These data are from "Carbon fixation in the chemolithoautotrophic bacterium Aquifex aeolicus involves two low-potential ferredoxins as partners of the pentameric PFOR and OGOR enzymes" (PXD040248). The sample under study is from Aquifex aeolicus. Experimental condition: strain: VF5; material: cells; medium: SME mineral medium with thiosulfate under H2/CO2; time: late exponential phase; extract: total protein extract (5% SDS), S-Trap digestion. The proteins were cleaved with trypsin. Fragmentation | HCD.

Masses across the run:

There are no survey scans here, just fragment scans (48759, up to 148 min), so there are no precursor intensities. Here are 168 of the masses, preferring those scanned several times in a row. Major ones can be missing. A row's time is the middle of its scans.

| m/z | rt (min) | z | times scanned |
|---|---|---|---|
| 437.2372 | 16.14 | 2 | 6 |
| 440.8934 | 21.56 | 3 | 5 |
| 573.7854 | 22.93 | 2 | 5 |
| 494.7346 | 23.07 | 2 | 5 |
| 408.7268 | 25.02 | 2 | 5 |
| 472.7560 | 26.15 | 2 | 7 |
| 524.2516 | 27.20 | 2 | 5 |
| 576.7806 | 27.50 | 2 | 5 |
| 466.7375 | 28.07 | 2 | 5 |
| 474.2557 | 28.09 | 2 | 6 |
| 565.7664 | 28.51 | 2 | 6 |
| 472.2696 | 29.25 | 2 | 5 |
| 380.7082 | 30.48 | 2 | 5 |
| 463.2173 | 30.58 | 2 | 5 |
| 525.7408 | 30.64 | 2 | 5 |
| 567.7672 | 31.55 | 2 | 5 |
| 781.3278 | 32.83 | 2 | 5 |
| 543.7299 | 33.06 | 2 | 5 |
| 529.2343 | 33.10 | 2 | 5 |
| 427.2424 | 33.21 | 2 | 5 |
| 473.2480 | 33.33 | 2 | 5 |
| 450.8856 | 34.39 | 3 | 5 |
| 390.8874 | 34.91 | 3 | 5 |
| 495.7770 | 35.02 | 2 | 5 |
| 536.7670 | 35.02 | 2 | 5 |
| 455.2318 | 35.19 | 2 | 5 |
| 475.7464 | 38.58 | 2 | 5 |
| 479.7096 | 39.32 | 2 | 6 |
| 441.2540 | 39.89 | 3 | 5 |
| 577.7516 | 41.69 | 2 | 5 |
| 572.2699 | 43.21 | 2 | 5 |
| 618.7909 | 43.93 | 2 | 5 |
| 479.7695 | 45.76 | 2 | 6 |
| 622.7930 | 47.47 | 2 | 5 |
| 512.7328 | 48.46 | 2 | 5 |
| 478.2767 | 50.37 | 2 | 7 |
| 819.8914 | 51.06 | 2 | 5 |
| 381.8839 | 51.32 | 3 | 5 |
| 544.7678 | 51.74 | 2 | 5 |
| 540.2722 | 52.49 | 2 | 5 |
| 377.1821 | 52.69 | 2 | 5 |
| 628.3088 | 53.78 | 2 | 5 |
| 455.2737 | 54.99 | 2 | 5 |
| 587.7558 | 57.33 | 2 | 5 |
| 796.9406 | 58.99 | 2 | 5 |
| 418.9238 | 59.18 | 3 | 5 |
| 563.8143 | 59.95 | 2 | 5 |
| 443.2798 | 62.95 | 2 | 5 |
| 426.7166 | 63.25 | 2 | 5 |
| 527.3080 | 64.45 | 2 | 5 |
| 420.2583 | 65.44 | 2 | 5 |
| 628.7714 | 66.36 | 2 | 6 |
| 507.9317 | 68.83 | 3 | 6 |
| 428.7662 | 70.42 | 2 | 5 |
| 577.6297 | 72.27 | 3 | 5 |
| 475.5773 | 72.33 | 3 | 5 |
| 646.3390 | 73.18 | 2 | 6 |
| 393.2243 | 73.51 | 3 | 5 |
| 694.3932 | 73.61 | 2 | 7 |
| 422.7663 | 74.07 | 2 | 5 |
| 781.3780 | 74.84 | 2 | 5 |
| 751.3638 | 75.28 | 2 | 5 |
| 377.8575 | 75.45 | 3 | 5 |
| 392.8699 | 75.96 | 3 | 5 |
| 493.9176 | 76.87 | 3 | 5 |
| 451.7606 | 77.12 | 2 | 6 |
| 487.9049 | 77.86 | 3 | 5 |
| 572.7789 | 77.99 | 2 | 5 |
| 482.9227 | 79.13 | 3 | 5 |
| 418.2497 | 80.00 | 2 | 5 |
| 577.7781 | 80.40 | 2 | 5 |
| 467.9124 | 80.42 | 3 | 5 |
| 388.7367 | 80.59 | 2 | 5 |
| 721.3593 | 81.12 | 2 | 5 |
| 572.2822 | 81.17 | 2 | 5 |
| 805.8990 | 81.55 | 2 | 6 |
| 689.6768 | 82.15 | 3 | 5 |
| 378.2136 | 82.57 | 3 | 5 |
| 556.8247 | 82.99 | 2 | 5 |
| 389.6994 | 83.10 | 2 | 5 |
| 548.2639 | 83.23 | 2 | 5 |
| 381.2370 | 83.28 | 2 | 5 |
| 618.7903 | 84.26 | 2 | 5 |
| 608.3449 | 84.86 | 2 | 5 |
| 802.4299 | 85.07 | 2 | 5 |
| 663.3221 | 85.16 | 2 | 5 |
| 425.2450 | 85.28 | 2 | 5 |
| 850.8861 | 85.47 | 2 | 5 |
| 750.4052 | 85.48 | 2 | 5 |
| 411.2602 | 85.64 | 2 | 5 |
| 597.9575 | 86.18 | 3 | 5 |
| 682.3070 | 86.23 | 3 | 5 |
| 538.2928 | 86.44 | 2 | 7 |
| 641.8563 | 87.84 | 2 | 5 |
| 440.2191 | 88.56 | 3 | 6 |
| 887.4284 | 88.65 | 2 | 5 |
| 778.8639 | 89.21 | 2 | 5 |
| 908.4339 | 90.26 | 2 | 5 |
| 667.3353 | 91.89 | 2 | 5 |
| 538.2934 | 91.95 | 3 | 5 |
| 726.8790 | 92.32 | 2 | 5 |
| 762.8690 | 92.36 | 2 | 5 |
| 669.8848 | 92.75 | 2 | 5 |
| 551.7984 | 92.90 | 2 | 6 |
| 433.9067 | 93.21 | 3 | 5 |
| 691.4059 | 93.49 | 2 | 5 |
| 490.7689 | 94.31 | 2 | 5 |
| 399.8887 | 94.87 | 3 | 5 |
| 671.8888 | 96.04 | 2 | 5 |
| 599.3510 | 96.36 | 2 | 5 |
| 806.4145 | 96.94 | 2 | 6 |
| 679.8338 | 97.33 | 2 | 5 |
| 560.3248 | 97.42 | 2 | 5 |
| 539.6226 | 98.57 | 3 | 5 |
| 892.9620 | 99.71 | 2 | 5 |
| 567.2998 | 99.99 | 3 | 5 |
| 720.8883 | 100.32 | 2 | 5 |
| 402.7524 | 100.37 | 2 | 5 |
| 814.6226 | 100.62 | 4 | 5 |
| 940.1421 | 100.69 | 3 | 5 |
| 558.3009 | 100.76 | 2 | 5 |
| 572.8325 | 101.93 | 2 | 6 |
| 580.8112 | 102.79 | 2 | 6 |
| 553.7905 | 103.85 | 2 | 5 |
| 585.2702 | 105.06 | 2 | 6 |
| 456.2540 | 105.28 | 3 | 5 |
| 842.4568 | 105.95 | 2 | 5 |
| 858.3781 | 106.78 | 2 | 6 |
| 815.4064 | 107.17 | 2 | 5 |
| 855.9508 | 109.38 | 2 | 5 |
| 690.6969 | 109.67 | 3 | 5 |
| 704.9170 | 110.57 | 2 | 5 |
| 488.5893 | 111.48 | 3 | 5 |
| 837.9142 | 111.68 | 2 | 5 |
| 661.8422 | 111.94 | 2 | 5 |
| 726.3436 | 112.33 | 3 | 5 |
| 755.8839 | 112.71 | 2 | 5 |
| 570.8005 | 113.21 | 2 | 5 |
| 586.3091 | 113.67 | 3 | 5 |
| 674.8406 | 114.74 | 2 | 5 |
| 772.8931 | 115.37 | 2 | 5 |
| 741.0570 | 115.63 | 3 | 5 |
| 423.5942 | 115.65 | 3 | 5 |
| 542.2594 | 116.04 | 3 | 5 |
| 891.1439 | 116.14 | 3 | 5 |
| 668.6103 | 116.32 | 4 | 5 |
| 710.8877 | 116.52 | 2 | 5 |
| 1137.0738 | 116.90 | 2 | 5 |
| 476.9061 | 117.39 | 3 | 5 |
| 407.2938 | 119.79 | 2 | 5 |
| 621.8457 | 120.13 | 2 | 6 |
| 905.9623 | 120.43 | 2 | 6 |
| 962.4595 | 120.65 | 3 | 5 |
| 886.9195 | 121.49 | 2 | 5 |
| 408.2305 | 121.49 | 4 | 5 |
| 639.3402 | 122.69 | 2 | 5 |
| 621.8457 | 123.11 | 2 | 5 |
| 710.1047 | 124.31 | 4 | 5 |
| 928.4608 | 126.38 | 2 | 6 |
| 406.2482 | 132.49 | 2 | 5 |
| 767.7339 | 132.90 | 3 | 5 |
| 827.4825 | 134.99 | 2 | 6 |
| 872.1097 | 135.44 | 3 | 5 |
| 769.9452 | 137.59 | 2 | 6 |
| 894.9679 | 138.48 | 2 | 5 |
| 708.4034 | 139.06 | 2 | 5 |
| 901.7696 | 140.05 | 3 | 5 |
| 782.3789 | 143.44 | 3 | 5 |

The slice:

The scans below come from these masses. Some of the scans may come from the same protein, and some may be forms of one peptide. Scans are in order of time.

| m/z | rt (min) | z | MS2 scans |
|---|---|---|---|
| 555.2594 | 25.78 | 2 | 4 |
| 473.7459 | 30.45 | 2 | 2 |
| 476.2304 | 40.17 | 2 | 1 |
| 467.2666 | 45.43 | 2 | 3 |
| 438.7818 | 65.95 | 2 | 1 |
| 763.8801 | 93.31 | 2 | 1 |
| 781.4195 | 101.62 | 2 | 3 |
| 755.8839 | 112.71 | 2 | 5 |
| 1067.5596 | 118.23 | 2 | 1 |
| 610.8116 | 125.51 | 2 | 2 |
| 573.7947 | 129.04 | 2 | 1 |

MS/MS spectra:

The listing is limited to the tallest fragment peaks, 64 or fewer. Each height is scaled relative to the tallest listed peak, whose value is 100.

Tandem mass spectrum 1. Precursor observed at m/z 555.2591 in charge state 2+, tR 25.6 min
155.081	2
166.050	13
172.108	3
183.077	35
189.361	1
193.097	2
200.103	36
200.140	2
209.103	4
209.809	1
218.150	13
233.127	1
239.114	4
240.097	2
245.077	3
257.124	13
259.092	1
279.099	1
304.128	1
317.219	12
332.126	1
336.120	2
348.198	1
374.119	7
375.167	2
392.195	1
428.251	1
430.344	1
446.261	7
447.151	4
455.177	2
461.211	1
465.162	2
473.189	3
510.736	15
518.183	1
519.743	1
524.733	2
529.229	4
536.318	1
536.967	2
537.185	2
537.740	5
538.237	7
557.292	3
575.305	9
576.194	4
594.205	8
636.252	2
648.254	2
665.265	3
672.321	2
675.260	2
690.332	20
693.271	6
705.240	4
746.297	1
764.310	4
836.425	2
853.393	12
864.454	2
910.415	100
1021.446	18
Assigned peaks: {"y2 +AK": 218.150, "y3 +V": 317.219, "y4 +E": 446.261, "y5 +E": 575.305, "y6 +D": 690.332, "y7 +Y": 853.393, "y8 +G": 910.415, "y9 2+ +Q": 519.743, "b2 +AQ": 200.103, "b3 +G": 257.124, "y2-H2O": 200.140, "y4-H2O": 428.251, "y5-H2O": 557.292, "y6-H2O": 672.321, "y9-NH3": 1021.446, "y9-H2O 2+": 510.736, "b2-NH3": 183.077, "b3-H2O": 239.114, "b3-NH3": 240.097, "a2": 172.108, "int(DE)": 245.077, "int(EE)": 259.092, "int(YD)": 279.099, "int(GYD)": 336.120, "int(DEE)": 374.119, "int(GYDE)": 465.162, "int(DEEV)": 473.189, "int(YDEE)": 537.185}
Candidates, best first: {"AQGYDEEVAK": 0.99}
Source protein: Glycine--tRNA ligase beta subunit (glyS, O67898)

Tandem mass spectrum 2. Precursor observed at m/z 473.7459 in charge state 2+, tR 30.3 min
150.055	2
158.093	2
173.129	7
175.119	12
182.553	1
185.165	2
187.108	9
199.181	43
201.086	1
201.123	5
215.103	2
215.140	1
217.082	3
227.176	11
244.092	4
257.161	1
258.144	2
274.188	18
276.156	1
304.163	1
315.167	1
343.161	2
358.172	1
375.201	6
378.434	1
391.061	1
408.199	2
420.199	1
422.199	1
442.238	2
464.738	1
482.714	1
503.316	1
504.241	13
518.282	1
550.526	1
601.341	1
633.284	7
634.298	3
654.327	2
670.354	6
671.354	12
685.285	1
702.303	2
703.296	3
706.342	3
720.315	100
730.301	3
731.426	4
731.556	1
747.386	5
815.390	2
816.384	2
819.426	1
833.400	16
Assigned peaks: {"y1 +R": 175.119, "y2 +E": 304.163, "y3 +A": 375.201, "y4 +E": 504.241, "y5 +E": 633.284, "y6 +S": 720.315, "y7 +L": 833.400, "b2 +LL": 227.176, "y1-NH3": 158.093, "y3-NH3": 358.172, "y6-H2O": 702.303, "y6-NH3": 703.296, "y7-H2O": 815.390, "y7-H2O 2+": 408.199, "a2": 199.181, "prec-H2O 2+": 464.738, "int(LS-CO)": 173.129, "int(EA)": 201.086, "int(LS)": 201.123, "int(SE)": 217.082}
Candidates, best first: {"LLSEEAER": 0.99}
Source protein: Glycine--tRNA ligase beta subunit (glyS, O67898)

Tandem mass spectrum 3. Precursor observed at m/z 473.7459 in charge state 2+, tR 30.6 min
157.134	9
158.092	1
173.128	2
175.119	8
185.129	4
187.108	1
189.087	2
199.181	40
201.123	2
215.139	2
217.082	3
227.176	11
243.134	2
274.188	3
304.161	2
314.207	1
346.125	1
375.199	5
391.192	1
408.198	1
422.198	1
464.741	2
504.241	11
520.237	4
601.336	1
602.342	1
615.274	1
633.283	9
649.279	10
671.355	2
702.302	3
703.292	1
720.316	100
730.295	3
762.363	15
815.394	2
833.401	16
Same precursor as scan 2 and at about the same time. Shared peaks include that scan's b2, y1, y2, y3, y4, y5, y6 and y7.
Assigned peaks: {"y1 +R": 175.119, "y2 +E": 304.161, "y3 +A": 375.199, "y4 +E": 504.241, "y5 +E": 633.283, "y6 +S": 720.316, "y7 +L": 833.401, "b2 +LL": 227.176, "b3 +S": 314.207, "y1-NH3": 158.092, "y5-H2O": 615.274, "y6-H2O": 702.302, "y6-NH3": 703.292, "y7-H2O": 815.394, "y7-H2O 2+": 408.198, "a2": 199.181, "prec-H2O 2+": 464.741, "int(LS-CO)": 173.128, "int(SE-CO)": 189.087, "int(LS)": 201.123, "int(SE)": 217.082, "int(SEE)": 346.125}
Candidates, best first: {"LLSEEAER": 0.99}
Source protein: Glycine--tRNA ligase beta subunit (glyS, O67898)

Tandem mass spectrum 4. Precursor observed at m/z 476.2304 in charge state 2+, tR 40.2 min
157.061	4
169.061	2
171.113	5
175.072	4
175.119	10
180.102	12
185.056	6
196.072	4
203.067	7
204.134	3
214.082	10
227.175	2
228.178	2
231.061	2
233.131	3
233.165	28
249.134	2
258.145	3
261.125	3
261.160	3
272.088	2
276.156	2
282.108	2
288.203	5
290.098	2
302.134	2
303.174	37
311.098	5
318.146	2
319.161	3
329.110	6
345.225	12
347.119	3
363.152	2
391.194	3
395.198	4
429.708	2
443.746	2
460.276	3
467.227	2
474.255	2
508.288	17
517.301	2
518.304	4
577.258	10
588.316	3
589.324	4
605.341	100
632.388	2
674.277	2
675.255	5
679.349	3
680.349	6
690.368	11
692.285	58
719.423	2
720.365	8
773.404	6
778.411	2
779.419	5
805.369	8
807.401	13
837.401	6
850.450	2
Assigned peaks: {"y1 +R": 175.119, "y2 +L": 288.203, "y3 +G": 345.225, "y4 +Y": 508.288, "y5 +P": 605.341, "y5 2+": 303.174, "y6 +D": 720.365, "y7 +S": 807.401, "b4": 347.119, "y5-NH3": 588.316, "y7-H2O 2+": 395.198, "b3-H2O": 214.082, "b4-H2O": 329.110, "prec-H2O 2+": 467.227, "int(SS-H2O)": 157.061, "int(GL)": 171.113, "int(SS)": 175.072, "int(SD-H2O)": 185.056, "int(SD)": 203.067, "int(PY-CO)": 233.131, "int(PY)": 261.125, "int(SSD-H2O)": 272.088, "int(SSD)": 290.098, "int(PYG)": 318.146}
Candidates, best first: {"GSSDPYGLR": 0.99}
Source protein: Glycine--tRNA ligase beta subunit (glyS, O67898)

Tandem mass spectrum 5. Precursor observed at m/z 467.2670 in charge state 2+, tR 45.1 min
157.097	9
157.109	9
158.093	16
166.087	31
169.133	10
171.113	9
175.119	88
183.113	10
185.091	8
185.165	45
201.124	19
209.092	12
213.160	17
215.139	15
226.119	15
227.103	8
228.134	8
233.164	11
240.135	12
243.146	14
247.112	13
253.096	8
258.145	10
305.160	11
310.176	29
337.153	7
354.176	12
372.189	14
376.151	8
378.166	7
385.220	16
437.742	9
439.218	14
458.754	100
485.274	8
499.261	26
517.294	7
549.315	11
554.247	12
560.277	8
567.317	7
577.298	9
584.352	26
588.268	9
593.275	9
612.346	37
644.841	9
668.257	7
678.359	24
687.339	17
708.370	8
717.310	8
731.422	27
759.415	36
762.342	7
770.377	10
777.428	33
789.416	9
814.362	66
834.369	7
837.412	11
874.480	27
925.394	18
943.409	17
Assigned peaks: {"y1 +R": 175.119, "y4 +NLF": 549.315, "y5 +E": 678.359, "y6 +V": 777.428, "b3 +RVE": 385.220, "b4 +N": 499.261, "b5 +L": 612.346, "b6 +F": 759.415, "y1-H2O": 157.109, "y1-NH3": 158.093, "y2-NH3": 305.160, "a5": 584.352, "a6": 731.422, "prec-NH3 2+": 458.754}
Candidates, best first: {"RVENLFR": 0.99}
Source protein: Glycine--tRNA ligase beta subunit (glyS, O67898)
Apparently also in the isolation window: VLNKEPYDYEK, charge 3, m/z 466.57; its peaks: b2 213.160, y3 439.218, y4 554.247, y5 717.310, y6 814.362, y7 943.409

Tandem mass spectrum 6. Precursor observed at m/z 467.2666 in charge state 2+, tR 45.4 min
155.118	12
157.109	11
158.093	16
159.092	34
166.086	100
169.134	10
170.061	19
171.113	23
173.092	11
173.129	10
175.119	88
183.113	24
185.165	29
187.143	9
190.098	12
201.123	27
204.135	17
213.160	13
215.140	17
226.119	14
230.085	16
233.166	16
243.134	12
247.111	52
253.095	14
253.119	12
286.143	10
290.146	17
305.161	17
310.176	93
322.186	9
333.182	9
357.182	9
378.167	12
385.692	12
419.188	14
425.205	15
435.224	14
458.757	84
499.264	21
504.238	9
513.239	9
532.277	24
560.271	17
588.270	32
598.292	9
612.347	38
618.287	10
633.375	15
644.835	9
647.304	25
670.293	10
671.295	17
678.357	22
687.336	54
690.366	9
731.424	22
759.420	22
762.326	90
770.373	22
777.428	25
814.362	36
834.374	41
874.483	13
Same precursor as scan 5 and at about the same time. The peaks in common include scan 5's b4, b5, b6, y1, y5 and y6.
Assigned peaks: {"y1 +R": 175.119, "y2 +F": 322.186, "y5 +ENL": 678.357, "y6 +V": 777.428, "b4": 499.264, "b5 +L": 612.347, "b6 +F": 759.420, "y1-H2O": 157.109, "y1-NH3": 158.093, "y2-NH3": 305.161, "a6": 731.424, "prec-NH3 2+": 458.757}
Candidates, best first: {"RVENLFR": 0.99}
Source protein: Glycine--tRNA ligase beta subunit (glyS, O67898)
Apparently also in the isolation window: VM[Oxidation]VYDYK, charge 2, m/z 467.22; its peaks: b2 247.111, y2 310.176, y3 425.205, y4 588.270, y5 687.336, y6 834.374

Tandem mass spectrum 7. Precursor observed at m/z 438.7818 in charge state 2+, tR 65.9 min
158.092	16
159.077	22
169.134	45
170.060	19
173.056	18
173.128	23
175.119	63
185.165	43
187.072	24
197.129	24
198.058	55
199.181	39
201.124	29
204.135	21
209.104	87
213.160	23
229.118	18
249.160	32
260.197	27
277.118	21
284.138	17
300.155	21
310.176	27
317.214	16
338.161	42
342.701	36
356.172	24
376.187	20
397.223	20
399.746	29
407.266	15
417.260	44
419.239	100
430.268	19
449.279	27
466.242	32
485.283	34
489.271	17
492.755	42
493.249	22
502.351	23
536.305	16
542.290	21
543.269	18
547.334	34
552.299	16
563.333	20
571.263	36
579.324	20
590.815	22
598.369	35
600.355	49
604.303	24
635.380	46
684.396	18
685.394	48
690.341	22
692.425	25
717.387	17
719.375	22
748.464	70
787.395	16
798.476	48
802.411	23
Assigned peaks: {"y2 +LK": 260.197, "y3 +F": 407.266, "y4 +E": 536.305, "y5 +V": 635.380, "y6 +L": 748.464, "prec-NH3 2+": 430.268}
Candidates, best first: {"KLVEFLK": 0.85, "IKVEFLK": 0.05}
Another sequence also explains some of the peaks.
Source protein: Glycine--tRNA ligase beta subunit (glyS, O67898) (or a close relative)
Apparently also in the isolation window: HAFTNPVANDHKPFR, charge 4, m/z 438.47; its peaks: y1 175.119, b2 209.104, b3 356.172, y3 419.239, y4 547.334, b5 571.263, y5 684.396

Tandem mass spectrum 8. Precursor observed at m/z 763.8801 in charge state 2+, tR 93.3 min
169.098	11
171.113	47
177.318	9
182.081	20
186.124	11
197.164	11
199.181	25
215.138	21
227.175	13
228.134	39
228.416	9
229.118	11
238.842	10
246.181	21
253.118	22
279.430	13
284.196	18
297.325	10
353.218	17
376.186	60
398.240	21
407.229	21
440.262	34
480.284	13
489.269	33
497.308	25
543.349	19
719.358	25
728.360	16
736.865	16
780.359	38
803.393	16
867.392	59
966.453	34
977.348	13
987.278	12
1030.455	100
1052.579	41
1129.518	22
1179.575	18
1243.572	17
Assigned peaks: {"y3 +PYK": 407.229, "y6 +PM[Oxidation]E": 780.359, "y7 +S": 867.392, "y8 +Y": 1030.455, "y9 +V": 1129.518, "y10 +N": 1243.572, "y12 2+ +VL": 728.360, "b2 +AV": 171.113, "b3 +L": 284.196, "b4 +N": 398.240, "b5 +V": 497.308, "y7-CH4SO": 803.393, "y8-CH4SO": 966.453, "y10-CH4SO": 1179.575, "y12-H2O 2+": 719.358, "b5-NH3": 480.284, "int(LN)": 228.134}
Candidates, best first: {"AVLNVYSPM[Oxidation]EPYK": 0.99}
Source protein: Glycine--tRNA ligase beta subunit (glyS, O67898)

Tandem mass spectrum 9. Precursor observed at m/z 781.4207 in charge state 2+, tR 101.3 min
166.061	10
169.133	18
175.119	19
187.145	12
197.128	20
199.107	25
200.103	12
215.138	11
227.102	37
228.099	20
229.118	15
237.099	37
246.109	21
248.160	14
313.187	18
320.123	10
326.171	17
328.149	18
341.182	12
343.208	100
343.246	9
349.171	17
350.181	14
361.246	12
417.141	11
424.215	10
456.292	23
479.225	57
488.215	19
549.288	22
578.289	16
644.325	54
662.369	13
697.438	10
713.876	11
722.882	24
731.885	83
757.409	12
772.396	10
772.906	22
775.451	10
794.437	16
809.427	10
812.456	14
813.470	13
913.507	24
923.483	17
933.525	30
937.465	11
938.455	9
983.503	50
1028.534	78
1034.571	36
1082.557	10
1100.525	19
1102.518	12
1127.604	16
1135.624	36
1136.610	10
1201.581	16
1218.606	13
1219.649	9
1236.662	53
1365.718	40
Assigned peaks: {"y3 +SDK": 349.171, "y5 +SL": 549.288, "y6 +L": 662.369, "y7 +I": 775.451, "y9 +GT": 933.525, "y10 +T": 1034.571, "y11 +T": 1135.624, "y12 +T": 1236.662, "y13 +E": 1365.718, "y14 2+ +P": 731.885, "b2 +VP": 197.128, "b3 +E": 326.171, "y12-NH3": 1219.649, "y14-H2O 2+": 722.882, "a2": 169.133, "prec-NH3 2+": 772.906, "int(PET)": 328.149}
Candidates, best first: {"VPETTTGTILSLSDK": 0.99}
Source protein: Glycine--tRNA ligase beta subunit (glyS, O67898)
Apparently also in the isolation window: FGDNVDTDQIIPAR, charge 2, m/z 780.88; its peaks: y1 175.119, b3 320.123, y3 343.208, y4 456.292, y6 697.438, y7 812.456, y8 913.507, y9 1028.534, y10 1127.604

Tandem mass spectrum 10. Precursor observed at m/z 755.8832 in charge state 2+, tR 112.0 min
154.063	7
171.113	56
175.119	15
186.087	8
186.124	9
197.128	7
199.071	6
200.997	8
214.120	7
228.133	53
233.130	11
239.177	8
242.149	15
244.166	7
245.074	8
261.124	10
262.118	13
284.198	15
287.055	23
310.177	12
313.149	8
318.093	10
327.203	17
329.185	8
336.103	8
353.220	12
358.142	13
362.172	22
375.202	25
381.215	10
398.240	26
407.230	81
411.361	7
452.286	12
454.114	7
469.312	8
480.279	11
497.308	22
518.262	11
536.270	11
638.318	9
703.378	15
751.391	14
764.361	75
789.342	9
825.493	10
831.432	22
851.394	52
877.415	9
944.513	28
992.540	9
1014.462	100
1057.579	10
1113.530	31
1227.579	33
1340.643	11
Compared with scan 8, this peptide measures about 15.99 Da lighter. Shared peaks include scan 8's b2, b3, b4, b5 and y3. Moved by the same mass: that scan's y6 to 764.361, y7 to 851.394, y8 to 1014.462, y9 to 1113.530, y10 to 1227.579.
Assigned peaks: {"y2 +YK": 310.177, "y3 +P": 407.230, "y4 +E": 536.270, "y6 +PM": 764.361, "y7 +S": 851.394, "y8 +Y": 1014.462, "y9 +V": 1113.530, "y10 +N": 1227.579, "y11 +L": 1340.643, "b2 +AV": 171.113, "b3 +L": 284.198, "b4 +N": 398.240, "b5 +V": 497.308, "y4-H2O": 518.262, "b4-NH3": 381.215, "b5-NH3": 480.279, "a5": 469.312, "int(NV-CO)": 186.124, "int(NV)": 214.120, "int(LN)": 228.133, "int(PY-CO)": 233.130, "int(PY)": 261.124, "int(VLN)": 327.203, "int(PME)": 358.142}
Candidates, best first: {"AVLNVYSPMEPYK": 0.99}
Source protein: Glycine--tRNA ligase beta subunit (glyS, O67898)

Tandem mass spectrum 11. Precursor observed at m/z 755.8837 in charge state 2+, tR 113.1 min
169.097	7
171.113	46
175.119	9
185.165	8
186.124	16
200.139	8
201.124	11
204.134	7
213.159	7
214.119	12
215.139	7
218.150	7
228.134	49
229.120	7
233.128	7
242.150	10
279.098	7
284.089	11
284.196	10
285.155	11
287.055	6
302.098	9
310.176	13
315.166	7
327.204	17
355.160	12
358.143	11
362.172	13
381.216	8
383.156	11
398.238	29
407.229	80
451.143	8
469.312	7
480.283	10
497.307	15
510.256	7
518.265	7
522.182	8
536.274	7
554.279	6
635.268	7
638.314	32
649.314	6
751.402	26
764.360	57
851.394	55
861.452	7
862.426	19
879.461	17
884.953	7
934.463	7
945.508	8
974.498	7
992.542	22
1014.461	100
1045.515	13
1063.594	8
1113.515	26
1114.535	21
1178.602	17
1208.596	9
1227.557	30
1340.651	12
Same precursor as scan 10. Shared peaks include that scan's y3, y4, y6, y7, y8, y9, y10 and y11.
Assigned peaks: {"y2 +YK": 310.176, "y3 +P": 407.229, "y4 +E": 536.274, "y6 +PM": 764.360, "y7 +S": 851.394, "y8 +Y": 1014.461, "y9 +V": 1113.515, "y10 +N": 1227.557, "y11 +L": 1340.651, "b2 +AV": 171.113, "b3 +L": 284.196, "b4 +N": 398.238, "b5 +V": 497.307, "y4-H2O": 518.265, "b4-NH3": 381.216, "b5-NH3": 480.283, "a5": 469.312, "int(VL-CO)": 185.165, "int(NV-CO)": 186.124, "int(LN-CO)": 200.139, "int(VL)": 213.159, "int(NV)": 214.119, "int(LN)": 228.134, "int(VLN)": 327.204, "int(PME)": 358.143}
Candidates, best first: {"AVLNVYSPMEPYK": 0.99}
Source protein: Glycine--tRNA ligase beta subunit (glyS, O67898)

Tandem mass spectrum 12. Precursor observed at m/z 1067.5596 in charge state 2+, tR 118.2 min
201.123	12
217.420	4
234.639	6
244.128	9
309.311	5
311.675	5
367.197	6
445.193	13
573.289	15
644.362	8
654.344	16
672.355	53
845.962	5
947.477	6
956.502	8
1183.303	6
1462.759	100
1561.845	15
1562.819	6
Assigned peaks: {"y14": 1462.759, "y15 +V": 1561.845, "b2 +SL": 201.123, "b4 +ED": 445.193, "b5 +K": 573.289, "b6 +V": 672.355, "y2-H2O": 244.128, "y6-H2O": 644.362, "b6-H2O": 654.344}
Candidates, best first: {"SLEDKVPETTTGTILSLSDK": 0.60}
Source protein: Glycine--tRNA ligase beta subunit (glyS, O67898), if the peptide is right

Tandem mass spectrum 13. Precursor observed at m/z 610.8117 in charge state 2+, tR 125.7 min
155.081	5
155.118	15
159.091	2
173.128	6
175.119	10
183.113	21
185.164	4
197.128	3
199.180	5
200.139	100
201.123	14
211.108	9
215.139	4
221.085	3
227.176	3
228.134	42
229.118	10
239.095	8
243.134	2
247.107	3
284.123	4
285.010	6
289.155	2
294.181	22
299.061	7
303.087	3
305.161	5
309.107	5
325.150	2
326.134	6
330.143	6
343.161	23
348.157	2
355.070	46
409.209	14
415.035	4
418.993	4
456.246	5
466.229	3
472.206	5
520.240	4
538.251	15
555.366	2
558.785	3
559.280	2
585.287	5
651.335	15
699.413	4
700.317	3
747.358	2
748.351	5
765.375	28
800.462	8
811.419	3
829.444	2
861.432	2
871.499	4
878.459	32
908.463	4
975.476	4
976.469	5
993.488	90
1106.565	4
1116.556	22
Assigned peaks: {"y2 +FK": 294.181, "y3 +D": 409.209, "y4 +E": 538.251, "y5 +L": 651.335, "y6 +N": 765.375, "y7 +L": 878.459, "y8 +D": 993.488, "y9 +L": 1106.565, "b2 +NL": 228.134, "b3 +D": 343.161, "b4 +L": 456.246, "y4-H2O": 520.240, "y6-NH3": 748.351, "y7-NH3": 861.432, "y8-H2O": 975.476, "y8-NH3": 976.469, "b2-NH3": 211.108, "b3-H2O": 325.150, "b3-NH3": 326.134, "a2": 200.139, "int(LD-CO)": 201.123, "int(LE-CO)": 215.139, "int(LD)": 229.118, "int(LE)": 243.134, "int(NLED)": 472.206}
Candidates, best first: {"NLDLNLEDFK": 0.99}
Source protein: Glycine--tRNA ligase beta subunit (glyS, O67898)

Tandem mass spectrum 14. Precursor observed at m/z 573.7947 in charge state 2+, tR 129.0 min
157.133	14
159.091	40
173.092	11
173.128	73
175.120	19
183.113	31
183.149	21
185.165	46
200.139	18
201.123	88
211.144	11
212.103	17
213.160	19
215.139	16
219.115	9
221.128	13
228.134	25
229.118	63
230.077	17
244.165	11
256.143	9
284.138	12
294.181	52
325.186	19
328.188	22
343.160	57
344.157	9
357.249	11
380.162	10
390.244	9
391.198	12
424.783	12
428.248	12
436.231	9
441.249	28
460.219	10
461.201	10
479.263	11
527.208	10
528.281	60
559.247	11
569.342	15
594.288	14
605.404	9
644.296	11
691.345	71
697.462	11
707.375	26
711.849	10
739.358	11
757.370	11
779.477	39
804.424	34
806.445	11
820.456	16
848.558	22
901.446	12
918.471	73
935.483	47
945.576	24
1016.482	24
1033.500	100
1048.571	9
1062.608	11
Assigned peaks: {"y2 +FK": 294.181, "y3 +F": 441.249, "y4 +S": 528.281, "y5 +Y": 691.345, "y6 +L": 804.424, "y7 +N": 918.471, "y8 +D": 1033.500, "b2 +ID": 229.118, "b3 +N": 343.160, "y7-NH3": 901.446, "a2": 201.123, "int(NL-CO)": 200.139, "int(NL)": 228.134, "int(DN)": 230.077, "int(NLY)": 391.198}
Candidates, best first: {"IDNLYSFFK": 0.99}
Source protein: Glycine--tRNA ligase beta subunit (glyS, O67898)

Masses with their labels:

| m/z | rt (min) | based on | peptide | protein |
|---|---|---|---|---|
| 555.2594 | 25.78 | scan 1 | AQGYDEEVAK | glyS |
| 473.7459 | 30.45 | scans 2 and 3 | LLSEEAER | glyS |
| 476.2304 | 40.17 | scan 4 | GSSDPYGLR | glyS |
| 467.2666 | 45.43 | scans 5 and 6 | RVENLFR | glyS |
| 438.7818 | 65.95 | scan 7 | KLVEFLK | glyS (or a close relative) |
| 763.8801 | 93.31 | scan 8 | AVLNVYSPM[Oxidation]EPYK | glyS |
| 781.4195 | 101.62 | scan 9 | VPETTTGTILSLSDK | glyS |
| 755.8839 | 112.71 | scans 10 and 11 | AVLNVYSPMEPYK | glyS |
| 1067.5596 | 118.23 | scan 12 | SLEDKVPETTTGTILSLSDK (uncertain) | glyS, if the peptide is right |
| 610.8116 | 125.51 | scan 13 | NLDLNLEDFK | glyS |
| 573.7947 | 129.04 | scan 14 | IDNLYSFFK | glyS |

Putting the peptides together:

- Scans 1, 2, 3, 4, 5, 6, 7, 8, 9, 10, 11, 13 and 14: 9 peptides of Glycine--tRNA ligase beta subunit (glyS, O67898). These scans cover residues 410-419, 434-457, 464-472, 486-495, 506-512, 529-541, 585-592 and 645-651 of its 664 residues. 1 of the peptides could also come from a close relative. Scan 12 may belong here too.